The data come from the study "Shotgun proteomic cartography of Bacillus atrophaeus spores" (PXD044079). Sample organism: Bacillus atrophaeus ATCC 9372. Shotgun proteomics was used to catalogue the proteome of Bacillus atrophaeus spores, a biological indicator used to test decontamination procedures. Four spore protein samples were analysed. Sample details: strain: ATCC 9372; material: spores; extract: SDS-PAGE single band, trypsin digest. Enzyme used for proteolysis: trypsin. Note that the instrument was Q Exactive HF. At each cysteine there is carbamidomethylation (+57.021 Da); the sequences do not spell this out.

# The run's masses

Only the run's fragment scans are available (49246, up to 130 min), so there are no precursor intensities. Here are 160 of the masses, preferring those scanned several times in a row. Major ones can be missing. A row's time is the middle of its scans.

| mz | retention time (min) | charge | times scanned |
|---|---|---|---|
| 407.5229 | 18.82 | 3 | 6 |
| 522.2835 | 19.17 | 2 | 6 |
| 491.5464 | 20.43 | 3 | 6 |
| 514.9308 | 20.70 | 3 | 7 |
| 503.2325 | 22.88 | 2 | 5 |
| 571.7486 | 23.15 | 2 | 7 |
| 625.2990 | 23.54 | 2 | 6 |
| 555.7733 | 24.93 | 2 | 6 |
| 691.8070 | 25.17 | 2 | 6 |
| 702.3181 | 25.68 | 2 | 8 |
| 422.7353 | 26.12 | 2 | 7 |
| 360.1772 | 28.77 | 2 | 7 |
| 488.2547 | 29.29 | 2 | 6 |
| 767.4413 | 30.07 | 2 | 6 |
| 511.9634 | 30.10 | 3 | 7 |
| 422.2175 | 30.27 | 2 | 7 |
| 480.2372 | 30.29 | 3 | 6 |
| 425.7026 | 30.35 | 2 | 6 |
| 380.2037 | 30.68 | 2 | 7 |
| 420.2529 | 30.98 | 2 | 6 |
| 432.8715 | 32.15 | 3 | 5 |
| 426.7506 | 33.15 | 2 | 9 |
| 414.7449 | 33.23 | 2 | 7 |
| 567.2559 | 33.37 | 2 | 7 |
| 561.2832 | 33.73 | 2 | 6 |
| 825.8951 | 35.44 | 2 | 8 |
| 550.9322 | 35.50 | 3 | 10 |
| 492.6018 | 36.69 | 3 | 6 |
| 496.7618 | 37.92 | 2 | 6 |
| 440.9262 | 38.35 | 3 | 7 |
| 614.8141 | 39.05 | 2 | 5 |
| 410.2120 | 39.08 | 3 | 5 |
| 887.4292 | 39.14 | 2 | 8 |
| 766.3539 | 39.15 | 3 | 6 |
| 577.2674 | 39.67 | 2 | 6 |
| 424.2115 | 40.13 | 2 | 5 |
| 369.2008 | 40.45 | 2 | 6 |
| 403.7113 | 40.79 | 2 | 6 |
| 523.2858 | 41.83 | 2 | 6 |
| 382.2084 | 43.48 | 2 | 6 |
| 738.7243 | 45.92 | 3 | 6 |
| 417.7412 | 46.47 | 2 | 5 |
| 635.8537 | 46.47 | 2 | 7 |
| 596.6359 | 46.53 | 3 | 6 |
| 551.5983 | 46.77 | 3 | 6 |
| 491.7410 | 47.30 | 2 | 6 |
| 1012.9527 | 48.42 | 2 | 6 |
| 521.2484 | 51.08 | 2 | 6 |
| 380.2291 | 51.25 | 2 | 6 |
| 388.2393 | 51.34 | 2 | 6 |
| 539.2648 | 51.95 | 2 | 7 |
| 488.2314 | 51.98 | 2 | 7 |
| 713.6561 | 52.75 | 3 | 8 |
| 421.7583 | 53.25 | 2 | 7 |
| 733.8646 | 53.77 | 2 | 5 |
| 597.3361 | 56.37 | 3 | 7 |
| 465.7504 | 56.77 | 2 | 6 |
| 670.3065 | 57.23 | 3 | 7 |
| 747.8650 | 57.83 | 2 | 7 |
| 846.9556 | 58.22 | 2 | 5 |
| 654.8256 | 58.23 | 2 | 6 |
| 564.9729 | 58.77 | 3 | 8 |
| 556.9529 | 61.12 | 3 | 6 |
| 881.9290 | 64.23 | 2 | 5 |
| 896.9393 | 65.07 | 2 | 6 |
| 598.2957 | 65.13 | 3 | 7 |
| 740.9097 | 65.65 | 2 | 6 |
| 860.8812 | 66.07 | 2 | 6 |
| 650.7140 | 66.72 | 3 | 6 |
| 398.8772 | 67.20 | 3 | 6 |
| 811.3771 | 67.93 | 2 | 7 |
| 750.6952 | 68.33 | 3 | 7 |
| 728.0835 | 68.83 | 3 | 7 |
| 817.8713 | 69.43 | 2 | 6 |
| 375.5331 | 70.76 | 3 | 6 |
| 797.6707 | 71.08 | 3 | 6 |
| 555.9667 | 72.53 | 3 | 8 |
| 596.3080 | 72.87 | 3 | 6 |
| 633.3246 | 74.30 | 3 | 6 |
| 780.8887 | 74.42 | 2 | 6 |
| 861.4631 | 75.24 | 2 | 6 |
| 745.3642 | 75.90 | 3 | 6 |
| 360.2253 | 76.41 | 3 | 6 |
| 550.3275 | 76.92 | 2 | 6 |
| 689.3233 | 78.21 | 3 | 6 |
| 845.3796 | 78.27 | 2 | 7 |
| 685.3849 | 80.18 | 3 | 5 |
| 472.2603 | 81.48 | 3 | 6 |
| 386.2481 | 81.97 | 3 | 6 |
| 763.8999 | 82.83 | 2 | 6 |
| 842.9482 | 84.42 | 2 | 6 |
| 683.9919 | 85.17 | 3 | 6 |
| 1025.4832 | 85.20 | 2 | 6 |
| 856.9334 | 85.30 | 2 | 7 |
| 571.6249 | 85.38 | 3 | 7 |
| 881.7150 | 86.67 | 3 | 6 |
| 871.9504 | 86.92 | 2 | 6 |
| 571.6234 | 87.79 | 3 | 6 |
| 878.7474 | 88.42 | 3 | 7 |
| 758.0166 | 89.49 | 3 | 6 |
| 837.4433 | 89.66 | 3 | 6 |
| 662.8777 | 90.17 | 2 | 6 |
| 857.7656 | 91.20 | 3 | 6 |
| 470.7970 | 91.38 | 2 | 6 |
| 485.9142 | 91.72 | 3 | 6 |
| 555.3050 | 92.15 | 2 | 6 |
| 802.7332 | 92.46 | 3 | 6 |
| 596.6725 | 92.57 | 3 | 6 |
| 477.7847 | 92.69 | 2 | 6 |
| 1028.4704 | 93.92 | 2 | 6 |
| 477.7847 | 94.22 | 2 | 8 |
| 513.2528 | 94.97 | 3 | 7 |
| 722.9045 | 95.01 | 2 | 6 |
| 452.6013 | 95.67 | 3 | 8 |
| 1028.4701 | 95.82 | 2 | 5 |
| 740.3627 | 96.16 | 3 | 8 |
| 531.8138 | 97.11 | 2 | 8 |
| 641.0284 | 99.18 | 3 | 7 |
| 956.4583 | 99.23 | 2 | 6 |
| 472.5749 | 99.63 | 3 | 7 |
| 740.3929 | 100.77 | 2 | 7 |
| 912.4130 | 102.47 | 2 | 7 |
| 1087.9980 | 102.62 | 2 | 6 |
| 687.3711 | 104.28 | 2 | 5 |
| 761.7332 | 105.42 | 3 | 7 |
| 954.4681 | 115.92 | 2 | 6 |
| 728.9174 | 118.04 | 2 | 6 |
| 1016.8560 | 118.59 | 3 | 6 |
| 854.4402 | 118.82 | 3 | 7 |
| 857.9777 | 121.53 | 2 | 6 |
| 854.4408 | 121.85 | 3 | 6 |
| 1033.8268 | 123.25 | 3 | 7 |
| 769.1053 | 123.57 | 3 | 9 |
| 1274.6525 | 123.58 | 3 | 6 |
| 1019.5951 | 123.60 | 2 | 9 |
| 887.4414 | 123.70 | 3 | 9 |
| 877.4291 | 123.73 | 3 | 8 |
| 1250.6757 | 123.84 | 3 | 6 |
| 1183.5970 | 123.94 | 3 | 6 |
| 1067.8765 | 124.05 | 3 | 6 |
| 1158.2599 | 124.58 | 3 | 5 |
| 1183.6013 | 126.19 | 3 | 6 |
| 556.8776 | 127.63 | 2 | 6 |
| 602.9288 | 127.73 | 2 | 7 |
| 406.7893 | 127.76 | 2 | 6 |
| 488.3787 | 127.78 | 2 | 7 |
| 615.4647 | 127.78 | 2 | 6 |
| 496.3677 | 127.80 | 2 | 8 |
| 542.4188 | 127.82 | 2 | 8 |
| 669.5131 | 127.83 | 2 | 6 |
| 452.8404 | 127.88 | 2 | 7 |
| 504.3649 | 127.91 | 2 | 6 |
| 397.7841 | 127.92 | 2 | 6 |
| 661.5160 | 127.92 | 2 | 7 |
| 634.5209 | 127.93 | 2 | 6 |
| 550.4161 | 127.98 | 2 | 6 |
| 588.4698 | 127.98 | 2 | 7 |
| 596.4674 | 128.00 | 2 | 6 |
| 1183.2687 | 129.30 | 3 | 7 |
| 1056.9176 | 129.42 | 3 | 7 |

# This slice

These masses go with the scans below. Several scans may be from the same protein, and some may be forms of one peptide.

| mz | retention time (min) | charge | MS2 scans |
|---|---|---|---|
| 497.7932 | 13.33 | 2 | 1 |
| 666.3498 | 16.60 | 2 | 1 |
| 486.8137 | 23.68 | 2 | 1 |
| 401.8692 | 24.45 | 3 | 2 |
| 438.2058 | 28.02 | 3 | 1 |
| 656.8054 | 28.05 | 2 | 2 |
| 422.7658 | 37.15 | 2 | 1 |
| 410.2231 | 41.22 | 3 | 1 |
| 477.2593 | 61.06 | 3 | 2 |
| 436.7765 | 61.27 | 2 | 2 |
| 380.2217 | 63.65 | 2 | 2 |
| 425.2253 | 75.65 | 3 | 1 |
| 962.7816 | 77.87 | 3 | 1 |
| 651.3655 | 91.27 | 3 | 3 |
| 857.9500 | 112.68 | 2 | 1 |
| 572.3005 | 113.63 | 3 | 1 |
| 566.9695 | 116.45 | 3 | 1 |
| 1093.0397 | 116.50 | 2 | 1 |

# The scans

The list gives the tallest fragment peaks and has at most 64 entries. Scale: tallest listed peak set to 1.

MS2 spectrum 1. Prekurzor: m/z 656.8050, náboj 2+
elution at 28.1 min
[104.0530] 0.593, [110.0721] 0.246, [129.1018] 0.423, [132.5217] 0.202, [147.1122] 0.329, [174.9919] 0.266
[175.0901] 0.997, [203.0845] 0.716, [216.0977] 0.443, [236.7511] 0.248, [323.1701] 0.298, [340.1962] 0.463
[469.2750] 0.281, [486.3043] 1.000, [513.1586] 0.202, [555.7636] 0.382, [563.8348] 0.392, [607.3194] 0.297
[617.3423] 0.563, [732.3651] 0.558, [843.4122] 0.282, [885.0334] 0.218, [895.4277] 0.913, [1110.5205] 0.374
Peak labels:
y1 +K: 147.1122
y4 +PNK: 486.3043
y5 +M: 617.3423
y6 +D: 732.3651
y7 +Y: 895.4277
y9 +SQ: 1110.5205
y9 2+: 555.7636
b2 +MA: 203.0845
y1-H2O: 129.1018
y4-NH3: 469.2750
a2: 175.0901
internal SQ: 216.0977
internal PNK: 340.1962
M immonium: 104.0530
Possible sequences:
1. MASQYDMPNKK, very strong, 99%
Source protein: DUF3918 domain-containing protein (BATR1942_11450, A0ABN3ZAP9)

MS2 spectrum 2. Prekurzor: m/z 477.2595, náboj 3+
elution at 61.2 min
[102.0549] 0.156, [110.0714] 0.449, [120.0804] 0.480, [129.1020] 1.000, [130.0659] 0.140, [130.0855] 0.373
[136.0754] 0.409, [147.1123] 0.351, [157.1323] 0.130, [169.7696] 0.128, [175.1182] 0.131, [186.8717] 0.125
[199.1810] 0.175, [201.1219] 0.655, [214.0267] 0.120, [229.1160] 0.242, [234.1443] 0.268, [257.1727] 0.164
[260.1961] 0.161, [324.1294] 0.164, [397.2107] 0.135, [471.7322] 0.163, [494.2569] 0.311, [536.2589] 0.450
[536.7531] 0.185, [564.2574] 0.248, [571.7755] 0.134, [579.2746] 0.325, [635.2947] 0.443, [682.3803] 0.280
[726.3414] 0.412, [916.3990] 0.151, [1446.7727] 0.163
Peak labels:
y1 +K: 147.1123
y2 +L: 260.1961
y6: 682.3803
b4: 564.2574
b5 +A: 635.2947
b8 2+ +IGH: 471.7322
b9 2+ +E: 536.2589
y1-H2O: 129.1020
y1-NH3: 130.0855
internal GHE: 324.1294
E immonium: 102.0549
H immonium: 110.0714
F immonium: 120.0804
Possible sequences:
1. RMFEAIGHEVLK, very strong, 99%
Source protein: Pseudouridine synthase (BATR1942_09460, A0ABN3ZA07)

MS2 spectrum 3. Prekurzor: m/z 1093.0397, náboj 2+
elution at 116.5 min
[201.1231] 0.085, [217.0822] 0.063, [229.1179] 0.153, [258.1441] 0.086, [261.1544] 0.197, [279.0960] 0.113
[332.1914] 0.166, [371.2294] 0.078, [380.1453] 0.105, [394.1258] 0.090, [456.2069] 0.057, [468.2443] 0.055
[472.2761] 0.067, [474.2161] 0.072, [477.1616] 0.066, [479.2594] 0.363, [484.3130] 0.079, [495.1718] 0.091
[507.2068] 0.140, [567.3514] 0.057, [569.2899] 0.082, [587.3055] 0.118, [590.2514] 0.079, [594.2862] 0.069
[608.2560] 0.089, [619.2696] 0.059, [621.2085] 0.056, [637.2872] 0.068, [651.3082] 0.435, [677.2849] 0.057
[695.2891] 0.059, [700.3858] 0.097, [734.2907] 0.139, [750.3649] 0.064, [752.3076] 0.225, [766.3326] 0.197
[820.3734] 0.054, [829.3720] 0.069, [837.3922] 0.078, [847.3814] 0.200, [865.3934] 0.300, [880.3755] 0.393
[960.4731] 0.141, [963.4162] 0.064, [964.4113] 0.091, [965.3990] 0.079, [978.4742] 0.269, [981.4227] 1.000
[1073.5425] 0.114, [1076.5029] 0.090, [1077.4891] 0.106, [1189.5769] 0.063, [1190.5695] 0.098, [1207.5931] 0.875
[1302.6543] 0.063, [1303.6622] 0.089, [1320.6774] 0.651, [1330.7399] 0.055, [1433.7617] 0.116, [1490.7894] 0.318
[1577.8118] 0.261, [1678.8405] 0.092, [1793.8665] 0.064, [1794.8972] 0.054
Peak labels:
y2 +NK: 261.1544
y3 +A: 332.1914
y4 +F: 479.2594
y5 +D: 594.2862
y6 +G: 651.3082
y7 +D: 766.3326
y8 +N: 880.3755
y9 +T: 981.4227
y11 +LL: 1207.5931
y12 +L: 1320.6774
y13 +L: 1433.7617
y14 +G: 1490.7894
y15 +S: 1577.8118
b2 +LD: 229.1179
b4 +YD: 507.2068
b5 +T: 608.2560
b6 +S: 695.2891
b7 +G: 752.3076
b8 +L: 865.3934
b9 +L: 978.4742
y9-H2O: 963.4162
y10-H2O: 1076.5029
y10-NH3: 1077.4891
y11-H2O: 1189.5769
y11-NH3: 1190.5695
y12-H2O: 1302.6543
y12-NH3: 1303.6622
b7-H2O: 734.2907
b8-H2O: 847.3814
b9-H2O: 960.4731
b10-H2O: 1073.5425
a2: 201.1231
a8: 837.3922
internal DT: 217.0822
internal SGL: 258.1441
internal DY: 279.0960
internal SGLL: 371.2294
internal YDT: 380.1453
internal DYD: 394.1258
internal DYDT: 495.1718
Possible sequences:
1. LDYDTSGLLLLTNDGDFANK, very strong, 99%
Source protein: Pseudouridine synthase (BATR1942_09460, A0ABN3ZA07)

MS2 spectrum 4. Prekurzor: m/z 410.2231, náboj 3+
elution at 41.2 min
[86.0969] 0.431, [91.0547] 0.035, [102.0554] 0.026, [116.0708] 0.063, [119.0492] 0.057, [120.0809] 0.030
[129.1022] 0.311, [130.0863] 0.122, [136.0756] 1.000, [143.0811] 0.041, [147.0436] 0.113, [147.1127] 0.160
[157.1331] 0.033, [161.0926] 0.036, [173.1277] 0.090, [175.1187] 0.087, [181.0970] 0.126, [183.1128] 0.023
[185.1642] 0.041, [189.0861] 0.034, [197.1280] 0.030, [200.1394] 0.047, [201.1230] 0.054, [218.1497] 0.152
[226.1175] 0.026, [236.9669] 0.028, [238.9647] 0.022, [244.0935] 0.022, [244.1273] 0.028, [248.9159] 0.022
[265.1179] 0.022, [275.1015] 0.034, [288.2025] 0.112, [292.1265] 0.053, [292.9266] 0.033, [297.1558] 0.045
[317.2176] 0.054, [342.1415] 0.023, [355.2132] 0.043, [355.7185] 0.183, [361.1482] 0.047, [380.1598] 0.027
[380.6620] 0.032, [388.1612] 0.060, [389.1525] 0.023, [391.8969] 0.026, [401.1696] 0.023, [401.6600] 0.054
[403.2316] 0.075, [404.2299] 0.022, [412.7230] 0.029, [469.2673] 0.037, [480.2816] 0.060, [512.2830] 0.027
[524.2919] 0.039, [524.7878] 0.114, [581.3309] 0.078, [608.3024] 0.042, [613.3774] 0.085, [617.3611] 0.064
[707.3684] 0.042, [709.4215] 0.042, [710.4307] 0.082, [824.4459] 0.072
Peak labels:
y1 +K: 147.1127
y2 +A: 218.1497
y3 +V: 317.2176
y4 +Y: 480.2816
y5 +T: 581.3309
y6 +K: 709.4215
y6 2+: 355.2132
y7 +D: 824.4459
y7 2+: 412.7230
y8 2+ +I: 469.2673
b2 +YQ: 292.1265
y1-H2O: 129.1022
y1-NH3: 130.0863
y2-H2O: 200.1394
y2-NH3: 201.1230
y9-H2O 2+: 524.2919
y9-NH3 2+: 524.7878
b2-NH3: 275.1015
internal DK: 244.1273
internal TY: 265.1179
L/I immonium: 86.0969
Y immonium: 136.0756
Possible sequences:
1. YQIDKTYVAK, very strong, 99%
Source protein: Pseudouridine synthase (BATR1942_09460, A0ABN3ZA07)

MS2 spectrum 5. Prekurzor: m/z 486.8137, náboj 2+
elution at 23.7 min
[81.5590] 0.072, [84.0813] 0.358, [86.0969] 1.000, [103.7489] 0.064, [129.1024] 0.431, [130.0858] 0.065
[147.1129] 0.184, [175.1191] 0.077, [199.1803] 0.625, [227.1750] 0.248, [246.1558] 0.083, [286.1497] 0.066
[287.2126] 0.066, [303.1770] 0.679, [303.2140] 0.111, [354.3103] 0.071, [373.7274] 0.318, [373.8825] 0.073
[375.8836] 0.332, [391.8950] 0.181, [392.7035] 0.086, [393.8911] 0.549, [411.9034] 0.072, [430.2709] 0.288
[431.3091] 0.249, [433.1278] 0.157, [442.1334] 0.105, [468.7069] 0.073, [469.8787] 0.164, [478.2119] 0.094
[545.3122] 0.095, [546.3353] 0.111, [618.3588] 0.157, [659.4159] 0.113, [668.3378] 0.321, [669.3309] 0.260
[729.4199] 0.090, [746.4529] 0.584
Peak labels:
y1 +K: 147.1129
y2 +R: 303.2140
y3 +K: 431.3091
y4 +D: 546.3353
y5 +L: 659.4159
y6 +S: 746.4529
y6 2+: 373.7274
y7 2+ +L: 430.2709
b2 +LL: 227.1750
y1-H2O: 129.1024
y1-NH3: 130.0858
y6-NH3: 729.4199
a2: 199.1803
K-NH3 immonium: 84.0813
L/I immonium: 86.0969
Possible sequences:
1. LLSLDKRK, very strong, 99%
Source protein: Pseudouridine synthase (BATR1942_09460, A0ABN3ZA07)

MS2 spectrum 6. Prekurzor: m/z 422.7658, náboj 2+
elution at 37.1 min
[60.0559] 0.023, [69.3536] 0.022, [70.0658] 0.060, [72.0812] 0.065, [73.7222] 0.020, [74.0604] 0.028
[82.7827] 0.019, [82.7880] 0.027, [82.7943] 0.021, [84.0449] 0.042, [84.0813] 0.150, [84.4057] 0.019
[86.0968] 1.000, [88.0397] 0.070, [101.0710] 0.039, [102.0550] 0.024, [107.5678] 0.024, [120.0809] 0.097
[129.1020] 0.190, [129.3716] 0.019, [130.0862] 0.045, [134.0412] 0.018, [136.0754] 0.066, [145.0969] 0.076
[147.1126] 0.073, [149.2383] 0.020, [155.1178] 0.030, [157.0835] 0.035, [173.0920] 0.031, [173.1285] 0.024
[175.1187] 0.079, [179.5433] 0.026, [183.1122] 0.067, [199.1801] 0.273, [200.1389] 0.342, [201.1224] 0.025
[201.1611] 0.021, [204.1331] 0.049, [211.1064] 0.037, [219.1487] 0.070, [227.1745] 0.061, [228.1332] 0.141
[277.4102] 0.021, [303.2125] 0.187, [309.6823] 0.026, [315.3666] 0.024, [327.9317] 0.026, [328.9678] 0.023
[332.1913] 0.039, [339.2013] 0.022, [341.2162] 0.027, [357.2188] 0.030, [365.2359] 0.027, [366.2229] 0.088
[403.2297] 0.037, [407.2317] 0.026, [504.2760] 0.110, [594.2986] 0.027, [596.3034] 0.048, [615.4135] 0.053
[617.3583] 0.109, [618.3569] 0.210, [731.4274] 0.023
Relative to scan 5, this peptide measures about 128.10 Da lighter. Shared peaks include that scan's b2. Shifted by that mass, divided by the ion's charge: that scan's y2 to 175.1187 (y1 here), y3 to 303.2125 (y2 here), y6 to 618.3569 (y5 here), y6 2+ to 309.6823 (y5 2+ here), y7 2+ to 366.2229 (y6 2+ here).
Peak labels:
y1 +R: 175.1187
y2 +K: 303.2125
y5 +SLD: 618.3569
y5 2+: 309.6823
y6 2+ +L: 366.2229
b2 +LL: 227.1745
y6-H2O 2+: 357.2188
a2: 199.1801
internal LS-CO: 173.1285
internal LS-H2O: 183.1122
internal LS: 201.1224
K-NH3 immonium: 84.0813
L/I immonium: 86.0968
D immonium: 88.0397
Possible sequences:
1. LLSLDKR, moderate, 80%
Source protein: Pseudouridine synthase (BATR1942_09460, A0ABN3ZA07), if the peptide is right
Probably mixed in: NLLTAQGK, 2+, precursor 422.75. Ions: y1 147.1126, y2 204.1331, b2 228.1332, y3 332.1913, b3 341.2162, y4 403.2297, y5 504.2760, y6 617.3583

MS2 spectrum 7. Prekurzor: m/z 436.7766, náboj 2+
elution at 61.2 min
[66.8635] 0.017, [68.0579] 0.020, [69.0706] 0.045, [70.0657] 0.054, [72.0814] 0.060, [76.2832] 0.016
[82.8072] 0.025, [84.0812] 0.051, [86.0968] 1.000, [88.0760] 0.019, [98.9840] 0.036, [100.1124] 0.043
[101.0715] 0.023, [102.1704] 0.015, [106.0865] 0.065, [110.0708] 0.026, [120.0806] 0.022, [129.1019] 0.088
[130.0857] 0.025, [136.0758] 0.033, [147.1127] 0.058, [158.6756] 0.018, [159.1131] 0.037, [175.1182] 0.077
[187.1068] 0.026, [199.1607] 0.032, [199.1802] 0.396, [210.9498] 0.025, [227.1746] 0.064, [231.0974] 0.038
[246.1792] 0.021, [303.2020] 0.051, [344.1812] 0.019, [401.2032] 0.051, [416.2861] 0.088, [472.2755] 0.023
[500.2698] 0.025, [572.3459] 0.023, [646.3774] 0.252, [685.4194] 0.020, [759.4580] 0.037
Peak labels:
y1 +K: 147.1127
y2 +V: 246.1792
y3 +G: 303.2020
y4 +L: 416.2861
y6 +TE: 646.3774
y7 +I: 759.4580
b2 +II: 227.1746
y1-H2O: 129.1019
y1-NH3: 130.0857
a2: 199.1802
internal TE: 231.0974
internal ITE: 344.1812
internal TELG: 401.2032
V immonium: 72.0814
K-NH3 immonium: 84.0812
L/I immonium: 86.0968
Possible sequences:
1. IITELGVK, very strong, 99%
Source protein: Pseudouridine synthase (BATR1942_09460, A0ABN3ZA07)

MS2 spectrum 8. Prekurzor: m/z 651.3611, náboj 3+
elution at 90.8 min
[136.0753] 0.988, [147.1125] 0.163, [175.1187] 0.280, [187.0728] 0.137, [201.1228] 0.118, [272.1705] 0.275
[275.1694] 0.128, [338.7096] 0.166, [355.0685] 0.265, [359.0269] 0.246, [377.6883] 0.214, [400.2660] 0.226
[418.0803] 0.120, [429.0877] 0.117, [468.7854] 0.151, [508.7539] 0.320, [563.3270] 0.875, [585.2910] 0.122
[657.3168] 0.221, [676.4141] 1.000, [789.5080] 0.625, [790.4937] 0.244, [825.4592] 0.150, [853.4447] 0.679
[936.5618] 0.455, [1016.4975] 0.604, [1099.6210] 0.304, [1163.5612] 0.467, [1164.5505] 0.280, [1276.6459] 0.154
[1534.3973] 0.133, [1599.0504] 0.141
Peak labels:
y1 +R: 175.1187
y2 +P: 272.1705
y3 +K: 400.2660
y4 +Y: 563.3270
y5 +L: 676.4141
y5 2+: 338.7096
y6 +L: 789.5080
y7 +F: 936.5618
y7 2+: 468.7854
y8 +Y: 1099.6210
b5: 657.3168
b6 2+ +P: 377.6883
b7 +V: 853.4447
b8 +Y: 1016.4975
b8 2+: 508.7539
b9 +F: 1163.5612
b10 +L: 1276.6459
Y immonium: 136.0753
Possible sequences:
1. IEREEPVYFLLYKPR, very strong, 99%
Source protein: Pseudouridine synthase (BATR1942_09460, A0ABN3ZA07)

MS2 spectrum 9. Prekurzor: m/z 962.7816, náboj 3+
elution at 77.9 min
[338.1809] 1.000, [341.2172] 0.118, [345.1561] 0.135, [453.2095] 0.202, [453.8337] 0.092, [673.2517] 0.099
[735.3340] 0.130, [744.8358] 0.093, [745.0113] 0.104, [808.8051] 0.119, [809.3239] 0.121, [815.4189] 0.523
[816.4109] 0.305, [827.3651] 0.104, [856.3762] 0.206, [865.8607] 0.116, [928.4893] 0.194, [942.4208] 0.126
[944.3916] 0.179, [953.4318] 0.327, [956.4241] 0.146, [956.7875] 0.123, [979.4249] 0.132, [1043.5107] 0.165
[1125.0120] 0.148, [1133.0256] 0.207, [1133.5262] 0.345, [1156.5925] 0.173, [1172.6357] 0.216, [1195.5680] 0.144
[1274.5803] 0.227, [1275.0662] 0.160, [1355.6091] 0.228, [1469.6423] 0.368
Peak labels: -
Possible sequences: no confident match

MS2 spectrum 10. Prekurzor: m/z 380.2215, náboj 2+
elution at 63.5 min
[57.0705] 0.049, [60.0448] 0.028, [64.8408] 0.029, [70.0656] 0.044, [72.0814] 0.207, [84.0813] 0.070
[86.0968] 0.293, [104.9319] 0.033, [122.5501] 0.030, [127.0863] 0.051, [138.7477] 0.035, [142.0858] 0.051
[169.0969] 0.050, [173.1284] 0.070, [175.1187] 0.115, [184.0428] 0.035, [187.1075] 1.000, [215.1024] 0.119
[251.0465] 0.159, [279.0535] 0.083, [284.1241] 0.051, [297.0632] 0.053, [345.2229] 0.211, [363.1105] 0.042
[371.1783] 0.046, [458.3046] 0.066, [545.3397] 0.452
Peak labels:
y1 +R: 175.1187
y3 +GL: 345.2229
y4 +I: 458.3046
y5 +S: 545.3397
b2 +DV: 215.1024
b3-H2O: 284.1241
a2: 187.1075
S immonium: 60.0448
V immonium: 72.0814
L/I immonium: 86.0968
Possible sequences:
1. DVSIGLR, very strong, 98%
Source protein: Cell division protein FtsA (ftsA, A0ABM5LW25)

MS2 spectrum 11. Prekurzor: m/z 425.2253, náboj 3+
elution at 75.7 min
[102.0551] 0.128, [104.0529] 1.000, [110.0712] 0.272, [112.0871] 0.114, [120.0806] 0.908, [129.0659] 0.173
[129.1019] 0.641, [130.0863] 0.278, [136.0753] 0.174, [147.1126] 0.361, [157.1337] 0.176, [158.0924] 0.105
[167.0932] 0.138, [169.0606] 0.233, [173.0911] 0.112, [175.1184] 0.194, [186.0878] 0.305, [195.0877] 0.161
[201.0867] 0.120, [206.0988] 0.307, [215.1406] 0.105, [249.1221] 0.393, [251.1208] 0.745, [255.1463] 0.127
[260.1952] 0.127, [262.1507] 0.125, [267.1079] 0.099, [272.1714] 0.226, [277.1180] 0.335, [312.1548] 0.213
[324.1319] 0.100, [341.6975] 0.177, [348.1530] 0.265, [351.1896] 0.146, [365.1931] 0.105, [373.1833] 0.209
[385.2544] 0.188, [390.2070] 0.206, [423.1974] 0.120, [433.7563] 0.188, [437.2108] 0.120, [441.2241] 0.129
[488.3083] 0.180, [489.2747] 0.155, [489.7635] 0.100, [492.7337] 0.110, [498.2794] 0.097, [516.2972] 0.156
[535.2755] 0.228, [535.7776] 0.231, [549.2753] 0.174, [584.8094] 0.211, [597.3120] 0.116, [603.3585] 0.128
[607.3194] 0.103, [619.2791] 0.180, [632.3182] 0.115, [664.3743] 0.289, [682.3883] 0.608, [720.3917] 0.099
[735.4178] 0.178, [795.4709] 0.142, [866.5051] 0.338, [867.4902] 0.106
Against scan 2, this peptide measures about 156.10 Da lighter. Recurring here: scan 2's y1, y2 and y6.
Peak labels:
y1 +K: 147.1126
y2 +L: 260.1952
y4 +EV: 488.3083
y6 +GH: 682.3883
y6 2+: 341.6975
y7 +I: 795.4709
y8 +A: 866.5051
y8 2+: 433.7563
y9 2+ +E: 498.2794
y1-H2O: 129.1019
y1-NH3: 130.0863
y6-H2O: 664.3743
y9-H2O 2+: 489.2747
y9-NH3 2+: 489.7635
a2: 251.1208
internal GH-CO: 167.0932
internal EA-CO: 173.0911
internal GH: 195.0877
internal EA: 201.0867
internal FE-CO: 249.1221
internal HE: 267.1079
internal FE: 277.1180
internal GHE: 324.1319
internal FEA: 348.1530
internal GHEV: 423.1974
internal IGHE: 437.2108
E immonium: 102.0551
M immonium: 104.0529
H immonium: 110.0712
F immonium: 120.0806
Possible sequences:
1. MFEAIGHEVLK, very strong, 99%
Source protein: Pseudouridine synthase (BATR1942_09460, A0ABN3ZA07)

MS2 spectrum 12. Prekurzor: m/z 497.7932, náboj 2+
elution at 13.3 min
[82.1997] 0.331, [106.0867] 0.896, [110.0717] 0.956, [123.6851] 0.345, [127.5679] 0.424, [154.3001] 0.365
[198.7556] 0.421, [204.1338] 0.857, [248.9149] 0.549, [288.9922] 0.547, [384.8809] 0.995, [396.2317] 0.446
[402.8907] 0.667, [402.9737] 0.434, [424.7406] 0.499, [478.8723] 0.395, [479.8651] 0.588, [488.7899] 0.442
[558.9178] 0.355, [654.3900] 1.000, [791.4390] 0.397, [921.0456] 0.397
Peak labels:
y2 +GK: 204.1338
b6: 654.3900
b7 +H: 791.4390
b7 2+: 396.2317
b8 2+ +G: 424.7406
precursor-H2O 2+: 488.7899
H immonium: 110.0717
Possible sequences:
1. LRALAEHGK, strong, 90%
Source protein: Pseudouridine synthase (BATR1942_09460, A0ABN3ZA07)

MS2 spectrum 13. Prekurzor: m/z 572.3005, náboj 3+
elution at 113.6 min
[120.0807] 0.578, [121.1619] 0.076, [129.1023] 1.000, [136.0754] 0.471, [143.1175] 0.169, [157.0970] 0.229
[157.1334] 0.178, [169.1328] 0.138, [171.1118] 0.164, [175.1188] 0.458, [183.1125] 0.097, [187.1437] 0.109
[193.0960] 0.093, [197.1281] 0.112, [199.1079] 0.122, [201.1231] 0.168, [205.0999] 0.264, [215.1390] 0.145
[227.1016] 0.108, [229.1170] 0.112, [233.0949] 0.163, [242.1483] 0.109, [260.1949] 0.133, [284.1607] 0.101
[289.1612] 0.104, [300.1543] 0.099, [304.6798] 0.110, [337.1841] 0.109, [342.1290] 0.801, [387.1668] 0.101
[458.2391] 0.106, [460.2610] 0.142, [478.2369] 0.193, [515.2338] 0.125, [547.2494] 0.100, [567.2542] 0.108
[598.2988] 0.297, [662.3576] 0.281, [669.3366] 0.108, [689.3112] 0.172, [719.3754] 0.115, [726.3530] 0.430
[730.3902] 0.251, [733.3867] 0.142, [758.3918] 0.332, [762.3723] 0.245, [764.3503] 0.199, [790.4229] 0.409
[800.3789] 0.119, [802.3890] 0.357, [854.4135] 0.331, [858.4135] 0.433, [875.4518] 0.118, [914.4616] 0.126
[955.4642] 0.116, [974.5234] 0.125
Peak labels:
y1 +R: 175.1188
y4 +LM[Oxidation]Y: 598.2988
y5 +A: 669.3366
y6 +G: 726.3530
y8 +GA: 854.4135
b2 +TM: 233.0949
y6-CH4SO: 662.3576
y8-CH4SO: 790.4229
y14-NH3 2+: 733.3867
a2: 205.0999
internal LGA: 242.1483
Y immonium: 136.0754
Possible sequences:
1. TMTSLLTLGAGALM[Oxidation]YR, strong, 90%
Source protein: DUF3918 domain-containing protein (BATR1942_11450, A0ABN3ZAP9)

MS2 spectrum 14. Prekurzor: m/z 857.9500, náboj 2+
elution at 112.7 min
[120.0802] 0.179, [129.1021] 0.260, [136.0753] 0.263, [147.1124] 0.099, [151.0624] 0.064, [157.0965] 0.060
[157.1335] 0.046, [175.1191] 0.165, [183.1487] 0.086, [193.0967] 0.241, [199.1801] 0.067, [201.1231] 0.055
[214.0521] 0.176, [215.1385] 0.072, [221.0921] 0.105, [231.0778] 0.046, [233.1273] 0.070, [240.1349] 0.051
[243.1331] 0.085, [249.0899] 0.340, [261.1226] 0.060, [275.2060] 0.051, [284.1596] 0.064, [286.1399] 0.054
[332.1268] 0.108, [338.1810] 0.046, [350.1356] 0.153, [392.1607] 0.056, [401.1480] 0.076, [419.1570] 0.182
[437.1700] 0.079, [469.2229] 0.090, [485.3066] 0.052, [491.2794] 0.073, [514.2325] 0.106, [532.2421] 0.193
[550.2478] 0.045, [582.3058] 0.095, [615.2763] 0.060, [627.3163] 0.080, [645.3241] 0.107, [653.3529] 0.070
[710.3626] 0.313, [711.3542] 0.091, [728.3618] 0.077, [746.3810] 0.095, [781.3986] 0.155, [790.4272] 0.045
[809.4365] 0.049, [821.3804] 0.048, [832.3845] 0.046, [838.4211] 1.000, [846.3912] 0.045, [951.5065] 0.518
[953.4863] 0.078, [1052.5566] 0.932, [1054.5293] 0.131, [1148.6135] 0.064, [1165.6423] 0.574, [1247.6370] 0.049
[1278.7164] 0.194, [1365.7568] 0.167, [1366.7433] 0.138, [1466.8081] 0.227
Peak labels:
y1 +R: 175.1191
y2 +Y: 338.1810
y3 +M: 469.2229
y4 +L: 582.3058
y5 +A: 653.3529
y6 +G: 710.3626
y7 +A: 781.3986
y8 +G: 838.4211
y9 +L: 951.5065
y10 +T: 1052.5566
y11 +L: 1165.6423
y12 +L: 1278.7164
y13 +S: 1365.7568
y14 +T: 1466.8081
b2 +TM[Oxidation]: 249.0899
b3 +T: 350.1356
b4 +S: 437.1700
b5 +L: 550.2478
y11-NH3: 1148.6135
b2-H2O: 231.0778
b3-CH4SO: 286.1399
b3-H2O: 332.1268
b4-H2O: 419.1570
b5-H2O: 532.2421
b6-H2O: 645.3241
b7-H2O: 746.3810
a2: 221.0921
internal SL: 201.1231
internal LT: 215.1385
Y immonium: 136.0753
Possible sequences:
1. TM[Oxidation]TSLLTLGAGALMYR, very strong, 99%
Source protein: DUF3918 domain-containing protein (BATR1942_11450, A0ABN3ZAP9)

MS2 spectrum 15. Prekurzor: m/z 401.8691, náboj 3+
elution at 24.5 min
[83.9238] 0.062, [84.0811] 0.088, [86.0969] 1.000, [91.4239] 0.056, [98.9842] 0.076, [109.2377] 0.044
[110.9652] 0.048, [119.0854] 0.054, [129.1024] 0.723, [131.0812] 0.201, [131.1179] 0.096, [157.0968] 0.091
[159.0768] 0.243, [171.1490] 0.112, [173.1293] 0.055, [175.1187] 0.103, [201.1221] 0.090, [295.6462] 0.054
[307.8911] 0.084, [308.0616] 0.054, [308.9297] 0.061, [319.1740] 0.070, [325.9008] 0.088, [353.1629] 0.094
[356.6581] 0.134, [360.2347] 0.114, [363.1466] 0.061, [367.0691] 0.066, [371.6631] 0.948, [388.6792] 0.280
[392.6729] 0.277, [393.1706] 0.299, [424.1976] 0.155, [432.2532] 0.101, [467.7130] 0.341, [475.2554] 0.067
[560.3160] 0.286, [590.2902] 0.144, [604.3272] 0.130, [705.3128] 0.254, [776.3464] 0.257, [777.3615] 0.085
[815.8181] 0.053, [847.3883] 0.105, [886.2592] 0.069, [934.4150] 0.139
Peak labels:
y1 +R: 175.1187
y3 +KG: 360.2347
y4 +D: 475.2554
y5 +D: 590.2902
y5 2+: 295.6462
y6 +D: 705.3128
y6 2+: 353.1629
y7 +A: 776.3464
y7 2+: 388.6792
y8 +A: 847.3883
y8 2+: 424.1976
y9 +S: 934.4150
y9 2+: 467.7130
b2 +GV: 157.0968
a2: 129.1024
internal SA-CO: 131.0812
internal SA: 159.0768
internal IS-CO: 173.1293
internal IS: 201.1221
K-NH3 immonium: 84.0811
L/I immonium: 86.0969
Possible sequences:
1. GVISAADDDKGR, very strong, 99%
Source protein: Pseudouridine synthase (BATR1942_09460, A0ABN3ZA07)

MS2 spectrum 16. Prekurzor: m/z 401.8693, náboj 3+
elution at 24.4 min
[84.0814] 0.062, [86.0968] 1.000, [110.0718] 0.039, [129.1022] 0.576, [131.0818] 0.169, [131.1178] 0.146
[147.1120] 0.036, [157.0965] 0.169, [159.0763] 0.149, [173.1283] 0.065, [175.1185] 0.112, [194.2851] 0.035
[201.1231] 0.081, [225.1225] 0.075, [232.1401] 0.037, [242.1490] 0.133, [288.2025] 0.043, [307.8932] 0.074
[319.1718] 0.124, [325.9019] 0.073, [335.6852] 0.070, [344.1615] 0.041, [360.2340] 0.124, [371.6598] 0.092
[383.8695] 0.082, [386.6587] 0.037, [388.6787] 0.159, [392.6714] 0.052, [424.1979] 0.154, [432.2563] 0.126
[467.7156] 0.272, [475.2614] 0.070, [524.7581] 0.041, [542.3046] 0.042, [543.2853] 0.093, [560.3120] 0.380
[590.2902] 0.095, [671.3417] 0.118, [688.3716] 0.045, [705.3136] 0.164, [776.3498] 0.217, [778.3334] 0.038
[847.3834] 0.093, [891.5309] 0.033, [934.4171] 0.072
Same precursor as scan 15 and at about the same time. Recurring here: scan 15's y5, y6, y7, y7 2+, y8, y8 2+, y9 and y9 2+.
Peak labels:
y1 +R: 175.1185
y2 +G: 232.1401
y3 +K: 360.2340
y4 +D: 475.2614
y5 +D: 590.2902
y6 +D: 705.3136
y7 +A: 776.3498
y7 2+: 388.6787
y8 +A: 847.3834
y8 2+: 424.1979
y9 +S: 934.4171
y9 2+: 467.7156
b2 +GV: 157.0965
a2: 129.1022
internal SA-CO: 131.0818
internal SA: 159.0763
internal IS-CO: 173.1283
internal IS: 201.1231
K-NH3 immonium: 84.0814
L/I immonium: 86.0968
Possible sequences:
1. GVISAADDDKGR, very strong, 99%
Source protein: Pseudouridine synthase (BATR1942_09460, A0ABN3ZA07)

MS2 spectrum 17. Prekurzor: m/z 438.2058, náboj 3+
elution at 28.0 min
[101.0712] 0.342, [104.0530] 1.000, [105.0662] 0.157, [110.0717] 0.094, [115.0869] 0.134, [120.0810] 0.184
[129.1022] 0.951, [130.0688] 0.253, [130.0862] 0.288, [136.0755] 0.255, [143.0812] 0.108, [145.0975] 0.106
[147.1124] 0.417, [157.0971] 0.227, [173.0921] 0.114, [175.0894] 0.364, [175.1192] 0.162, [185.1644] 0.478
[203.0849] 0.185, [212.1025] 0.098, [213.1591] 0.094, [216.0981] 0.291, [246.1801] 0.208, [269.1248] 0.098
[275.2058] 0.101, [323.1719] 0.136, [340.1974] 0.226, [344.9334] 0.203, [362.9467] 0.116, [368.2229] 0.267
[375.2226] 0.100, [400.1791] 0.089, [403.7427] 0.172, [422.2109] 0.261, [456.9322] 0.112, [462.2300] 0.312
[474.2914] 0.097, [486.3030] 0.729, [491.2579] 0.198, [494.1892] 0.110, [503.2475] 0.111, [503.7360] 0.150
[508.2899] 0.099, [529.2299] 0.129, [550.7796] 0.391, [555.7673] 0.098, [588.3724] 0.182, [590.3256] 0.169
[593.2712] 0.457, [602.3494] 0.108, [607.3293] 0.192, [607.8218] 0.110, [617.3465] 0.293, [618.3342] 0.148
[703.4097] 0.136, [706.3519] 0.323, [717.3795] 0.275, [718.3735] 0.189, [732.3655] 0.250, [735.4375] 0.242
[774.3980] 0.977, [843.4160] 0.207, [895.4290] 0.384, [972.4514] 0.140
Same neutral mass as scan 1, in a different charge state and at about the same time. Shared peaks include that scan's b2, y1, y4, y5, y6, y7 and y9 2+.
Peak labels:
y1 +K: 147.1124
y2 +K: 275.2058
y4 +PN: 486.3030
y5 +M: 617.3465
y6 +D: 732.3655
y7 +Y: 895.4290
y9 2+ +SQ: 555.7673
b2 +MA: 203.0849
y1-H2O: 129.1022
y1-NH3: 130.0862
y8-H2O 2+: 503.2475
y8-NH3 2+: 503.7360
a2: 175.0894
internal PNK: 340.1974
internal SQYD: 494.1892
Q immonium: 101.0712
M immonium: 104.0530
Y immonium: 136.0755
Possible sequences:
1. MASQYDMPNKK, very strong, 99%
Source protein: DUF3918 domain-containing protein (BATR1942_11450, A0ABN3ZAP9)
Probably mixed in: VGDQVEVK, 2+, precursor 437.24. Ions: b2 157.0971, y2 246.1801, y3 375.2226, b4 400.1791, y4 474.2914, y5 602.3494, y6 717.3795, y7 774.3980

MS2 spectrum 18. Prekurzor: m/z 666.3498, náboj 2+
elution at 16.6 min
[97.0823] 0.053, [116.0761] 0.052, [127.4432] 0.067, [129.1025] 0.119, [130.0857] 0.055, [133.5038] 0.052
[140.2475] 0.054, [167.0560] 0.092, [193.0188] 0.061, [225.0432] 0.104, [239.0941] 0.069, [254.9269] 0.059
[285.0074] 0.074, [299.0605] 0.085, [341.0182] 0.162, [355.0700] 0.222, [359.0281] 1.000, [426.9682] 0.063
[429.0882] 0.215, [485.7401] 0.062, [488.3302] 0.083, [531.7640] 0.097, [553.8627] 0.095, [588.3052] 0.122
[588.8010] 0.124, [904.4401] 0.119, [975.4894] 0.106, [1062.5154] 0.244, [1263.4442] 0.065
Relative to scan 16, the neutral mass is about 128.10 Da heavier. Moved by the same mass, divided by the ion's charge: that scan's y3 to 488.3302 (y4 here), y7 to 904.4401 (y8 here), y8 to 975.4894 (y9 here), y9 to 1062.5154 (y10 here), y9 2+ to 531.7640 (y10 2+ here).
Peak labels:
y4: 488.3302
y8: 904.4401
y9 +A: 975.4894
y10 +S: 1062.5154
y10 2+: 531.7640
y11 2+ +I: 588.3052
y1-NH3: 130.0857
a2: 129.1025
Possible sequences:
1. GVISAADDDKGRK, strong, 90%
Source protein: Pseudouridine synthase (BATR1942_09460, A0ABN3ZA07)

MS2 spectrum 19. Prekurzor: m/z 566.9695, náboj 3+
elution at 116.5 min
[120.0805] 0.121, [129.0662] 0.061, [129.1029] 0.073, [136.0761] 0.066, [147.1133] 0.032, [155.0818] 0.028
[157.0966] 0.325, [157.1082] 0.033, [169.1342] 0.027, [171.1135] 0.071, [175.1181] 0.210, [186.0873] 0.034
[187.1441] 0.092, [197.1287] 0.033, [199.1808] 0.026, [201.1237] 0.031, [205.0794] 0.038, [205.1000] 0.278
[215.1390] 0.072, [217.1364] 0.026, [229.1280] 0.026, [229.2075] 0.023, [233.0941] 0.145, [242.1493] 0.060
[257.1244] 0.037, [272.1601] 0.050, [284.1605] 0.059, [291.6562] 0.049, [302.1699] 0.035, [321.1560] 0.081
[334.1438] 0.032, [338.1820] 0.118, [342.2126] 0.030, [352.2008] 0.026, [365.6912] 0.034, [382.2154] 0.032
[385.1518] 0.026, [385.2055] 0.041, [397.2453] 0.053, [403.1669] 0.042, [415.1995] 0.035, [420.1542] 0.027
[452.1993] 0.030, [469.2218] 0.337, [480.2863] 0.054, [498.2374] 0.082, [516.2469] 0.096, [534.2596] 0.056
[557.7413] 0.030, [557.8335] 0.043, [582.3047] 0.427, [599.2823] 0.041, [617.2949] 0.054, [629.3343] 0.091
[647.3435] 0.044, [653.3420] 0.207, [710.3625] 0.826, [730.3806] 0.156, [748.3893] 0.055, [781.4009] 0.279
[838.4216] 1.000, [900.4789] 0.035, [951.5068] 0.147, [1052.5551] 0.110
Compared with scan 13, the neutral mass is about 15.99 Da lighter. Shared peaks include scan 13's b2 and y1. Shifted by that mass: scan 13's y4 to 582.3047, y5 to 653.3420, y6 to 710.3625, y8 to 838.4216.
Peak labels:
y1 +R: 175.1181
y2 +Y: 338.1820
y3 +M: 469.2218
y4 +L: 582.3047
y4 2+: 291.6562
y5 +A: 653.3420
y6 +G: 710.3625
y7 +A: 781.4009
y8 +G: 838.4216
y9 +L: 951.5068
y10 +T: 1052.5551
b2 +TM: 233.0941
b3 +T: 334.1438
b5 +SL: 534.2596
b6 +L: 647.3435
b7 +T: 748.3893
y1-H2O: 157.1082
y2-NH3: 321.1560
y3-NH3: 452.1993
b4-H2O: 403.1669
b5-H2O: 516.2469
b6-H2O: 629.3343
b7-H2O: 730.3806
b9-H2O: 900.4789
a2: 205.1000
internal GA: 129.0662
internal LG: 171.1135
internal GAG: 186.0873
internal LT-CO: 187.1441
internal LT-H2O: 197.1287
internal SL: 201.1237
internal LT: 215.1390
internal LGA: 242.1493
internal GAGA: 257.1244
internal TLG: 272.1601
internal TSL-H2O: 284.1605
internal TSL: 302.1699
Y immonium: 136.0761
Possible sequences:
1. TMTSLLTLGAGALMYR, very strong, 99%
Source protein: DUF3918 domain-containing protein (BATR1942_11450, A0ABN3ZAP9)

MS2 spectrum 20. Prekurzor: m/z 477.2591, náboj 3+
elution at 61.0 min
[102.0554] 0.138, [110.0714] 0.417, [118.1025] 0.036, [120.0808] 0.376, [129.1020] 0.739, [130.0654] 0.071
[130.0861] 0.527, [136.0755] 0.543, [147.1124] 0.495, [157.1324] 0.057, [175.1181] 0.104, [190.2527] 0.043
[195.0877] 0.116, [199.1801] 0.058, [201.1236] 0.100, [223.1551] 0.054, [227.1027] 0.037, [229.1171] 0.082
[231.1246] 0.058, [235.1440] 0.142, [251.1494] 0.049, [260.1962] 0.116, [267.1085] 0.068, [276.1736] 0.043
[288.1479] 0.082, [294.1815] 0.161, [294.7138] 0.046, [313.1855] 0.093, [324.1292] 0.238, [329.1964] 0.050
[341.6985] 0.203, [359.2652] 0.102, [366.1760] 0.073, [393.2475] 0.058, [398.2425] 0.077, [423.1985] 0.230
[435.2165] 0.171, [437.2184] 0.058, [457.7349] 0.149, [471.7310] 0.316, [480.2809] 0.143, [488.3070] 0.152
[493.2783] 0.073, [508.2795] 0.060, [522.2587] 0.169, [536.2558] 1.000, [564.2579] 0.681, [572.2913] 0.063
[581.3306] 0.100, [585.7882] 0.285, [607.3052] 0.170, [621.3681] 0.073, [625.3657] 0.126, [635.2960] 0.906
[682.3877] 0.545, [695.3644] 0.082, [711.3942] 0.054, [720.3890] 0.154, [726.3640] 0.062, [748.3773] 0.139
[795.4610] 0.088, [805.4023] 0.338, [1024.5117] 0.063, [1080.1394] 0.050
The same precursor as scan 2 and at about the same time. Shared peaks include scan 2's b4, b5, b8 2+, b9 2+, y1, y2 and y6.
Peak labels:
y1 +K: 147.1124
y2 +L: 260.1962
y3 +V: 359.2652
y4 +E: 488.3070
y5 +H: 625.3657
y5 2+: 313.1855
y6 +G: 682.3877
y6 2+: 341.6985
y7 2+ +I: 398.2425
b2 +RM: 288.1479
b3 +F: 435.2165
b4 +E: 564.2579
b5 +A: 635.2960
b6 +I: 748.3773
b7 +G: 805.4023
b8 2+ +H: 471.7310
b9 2+ +E: 536.2558
b10 2+ +V: 585.7882
y1-H2O: 129.1020
y1-NH3: 130.0861
b6-NH3 2+: 366.1760
a5: 607.3052
a6: 720.3890
internal GH: 195.0877
internal EV-CO: 201.1236
internal EV: 229.1171
internal HE: 267.1085
internal GHE: 324.1292
internal GHEV: 423.1985
E immonium: 102.0554
H immonium: 110.0714
F immonium: 120.0808
Possible sequences:
1. RMFEAIGHEVLK, very strong, 99%
Source protein: Pseudouridine synthase (BATR1942_09460, A0ABN3ZA07)

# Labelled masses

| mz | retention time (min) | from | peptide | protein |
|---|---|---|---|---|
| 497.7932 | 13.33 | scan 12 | LRALAEHGK | Pseudouridine synthase (A0ABN3ZA07) |
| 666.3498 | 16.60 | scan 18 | GVISAADDDKGRK | Pseudouridine synthase (A0ABN3ZA07) |
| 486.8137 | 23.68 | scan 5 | LLSLDKRK | Pseudouridine synthase (A0ABN3ZA07) |
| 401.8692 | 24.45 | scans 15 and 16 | GVISAADDDKGR | Pseudouridine synthase (A0ABN3ZA07) |
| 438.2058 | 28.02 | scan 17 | MASQYDMPNKK | DUF3918 domain-containing protein (A0ABN3ZAP9) |
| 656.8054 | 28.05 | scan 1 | MASQYDMPNKK | DUF3918 domain-containing protein (A0ABN3ZAP9) |
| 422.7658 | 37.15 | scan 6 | LLSLDKR (uncertain) | Pseudouridine synthase (A0ABN3ZA07), if the peptide is right |
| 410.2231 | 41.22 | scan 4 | YQIDKTYVAK | Pseudouridine synthase (A0ABN3ZA07) |
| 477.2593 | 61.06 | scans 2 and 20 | RMFEAIGHEVLK | Pseudouridine synthase (A0ABN3ZA07) |
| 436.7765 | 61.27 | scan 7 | IITELGVK | Pseudouridine synthase (A0ABN3ZA07) |
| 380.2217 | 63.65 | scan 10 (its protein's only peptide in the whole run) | DVSIGLR | ftsA (rests on one peptide) |
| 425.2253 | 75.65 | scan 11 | MFEAIGHEVLK | Pseudouridine synthase (A0ABN3ZA07) |
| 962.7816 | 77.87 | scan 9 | no label | - |
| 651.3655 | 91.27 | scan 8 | IEREEPVYFLLYKPR | Pseudouridine synthase (A0ABN3ZA07) |
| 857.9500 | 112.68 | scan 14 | TM[Oxidation]TSLLTLGAGALMYR | DUF3918 domain-containing protein (A0ABN3ZAP9) |
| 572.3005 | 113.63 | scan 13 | TMTSLLTLGAGALM[Oxidation]YR | DUF3918 domain-containing protein (A0ABN3ZAP9) |
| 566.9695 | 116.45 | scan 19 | TMTSLLTLGAGALMYR | DUF3918 domain-containing protein (A0ABN3ZAP9) |
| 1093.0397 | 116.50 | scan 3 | LDYDTSGLLLLTNDGDFANK | Pseudouridine synthase (A0ABN3ZA07) |

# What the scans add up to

- Scans 1, 13, 14, 17 and 19: 2 peptides of DUF3918 domain-containing protein (BATR1942_11450, A0ABN3ZAP9). These scans cover residues 4-30 of its 43 residues.
- Scans 2, 3, 4, 5, 7, 8, 11, 12, 15, 16, 18 and 20: 10 peptides of Pseudouridine synthase (BATR1942_09460, A0ABN3ZA07). These scans cover residues 34-41, 55-82, 101-120, 126-135, 166-173, 192-203 and 233-241 of its 244 residues. Scan 6 may belong here too.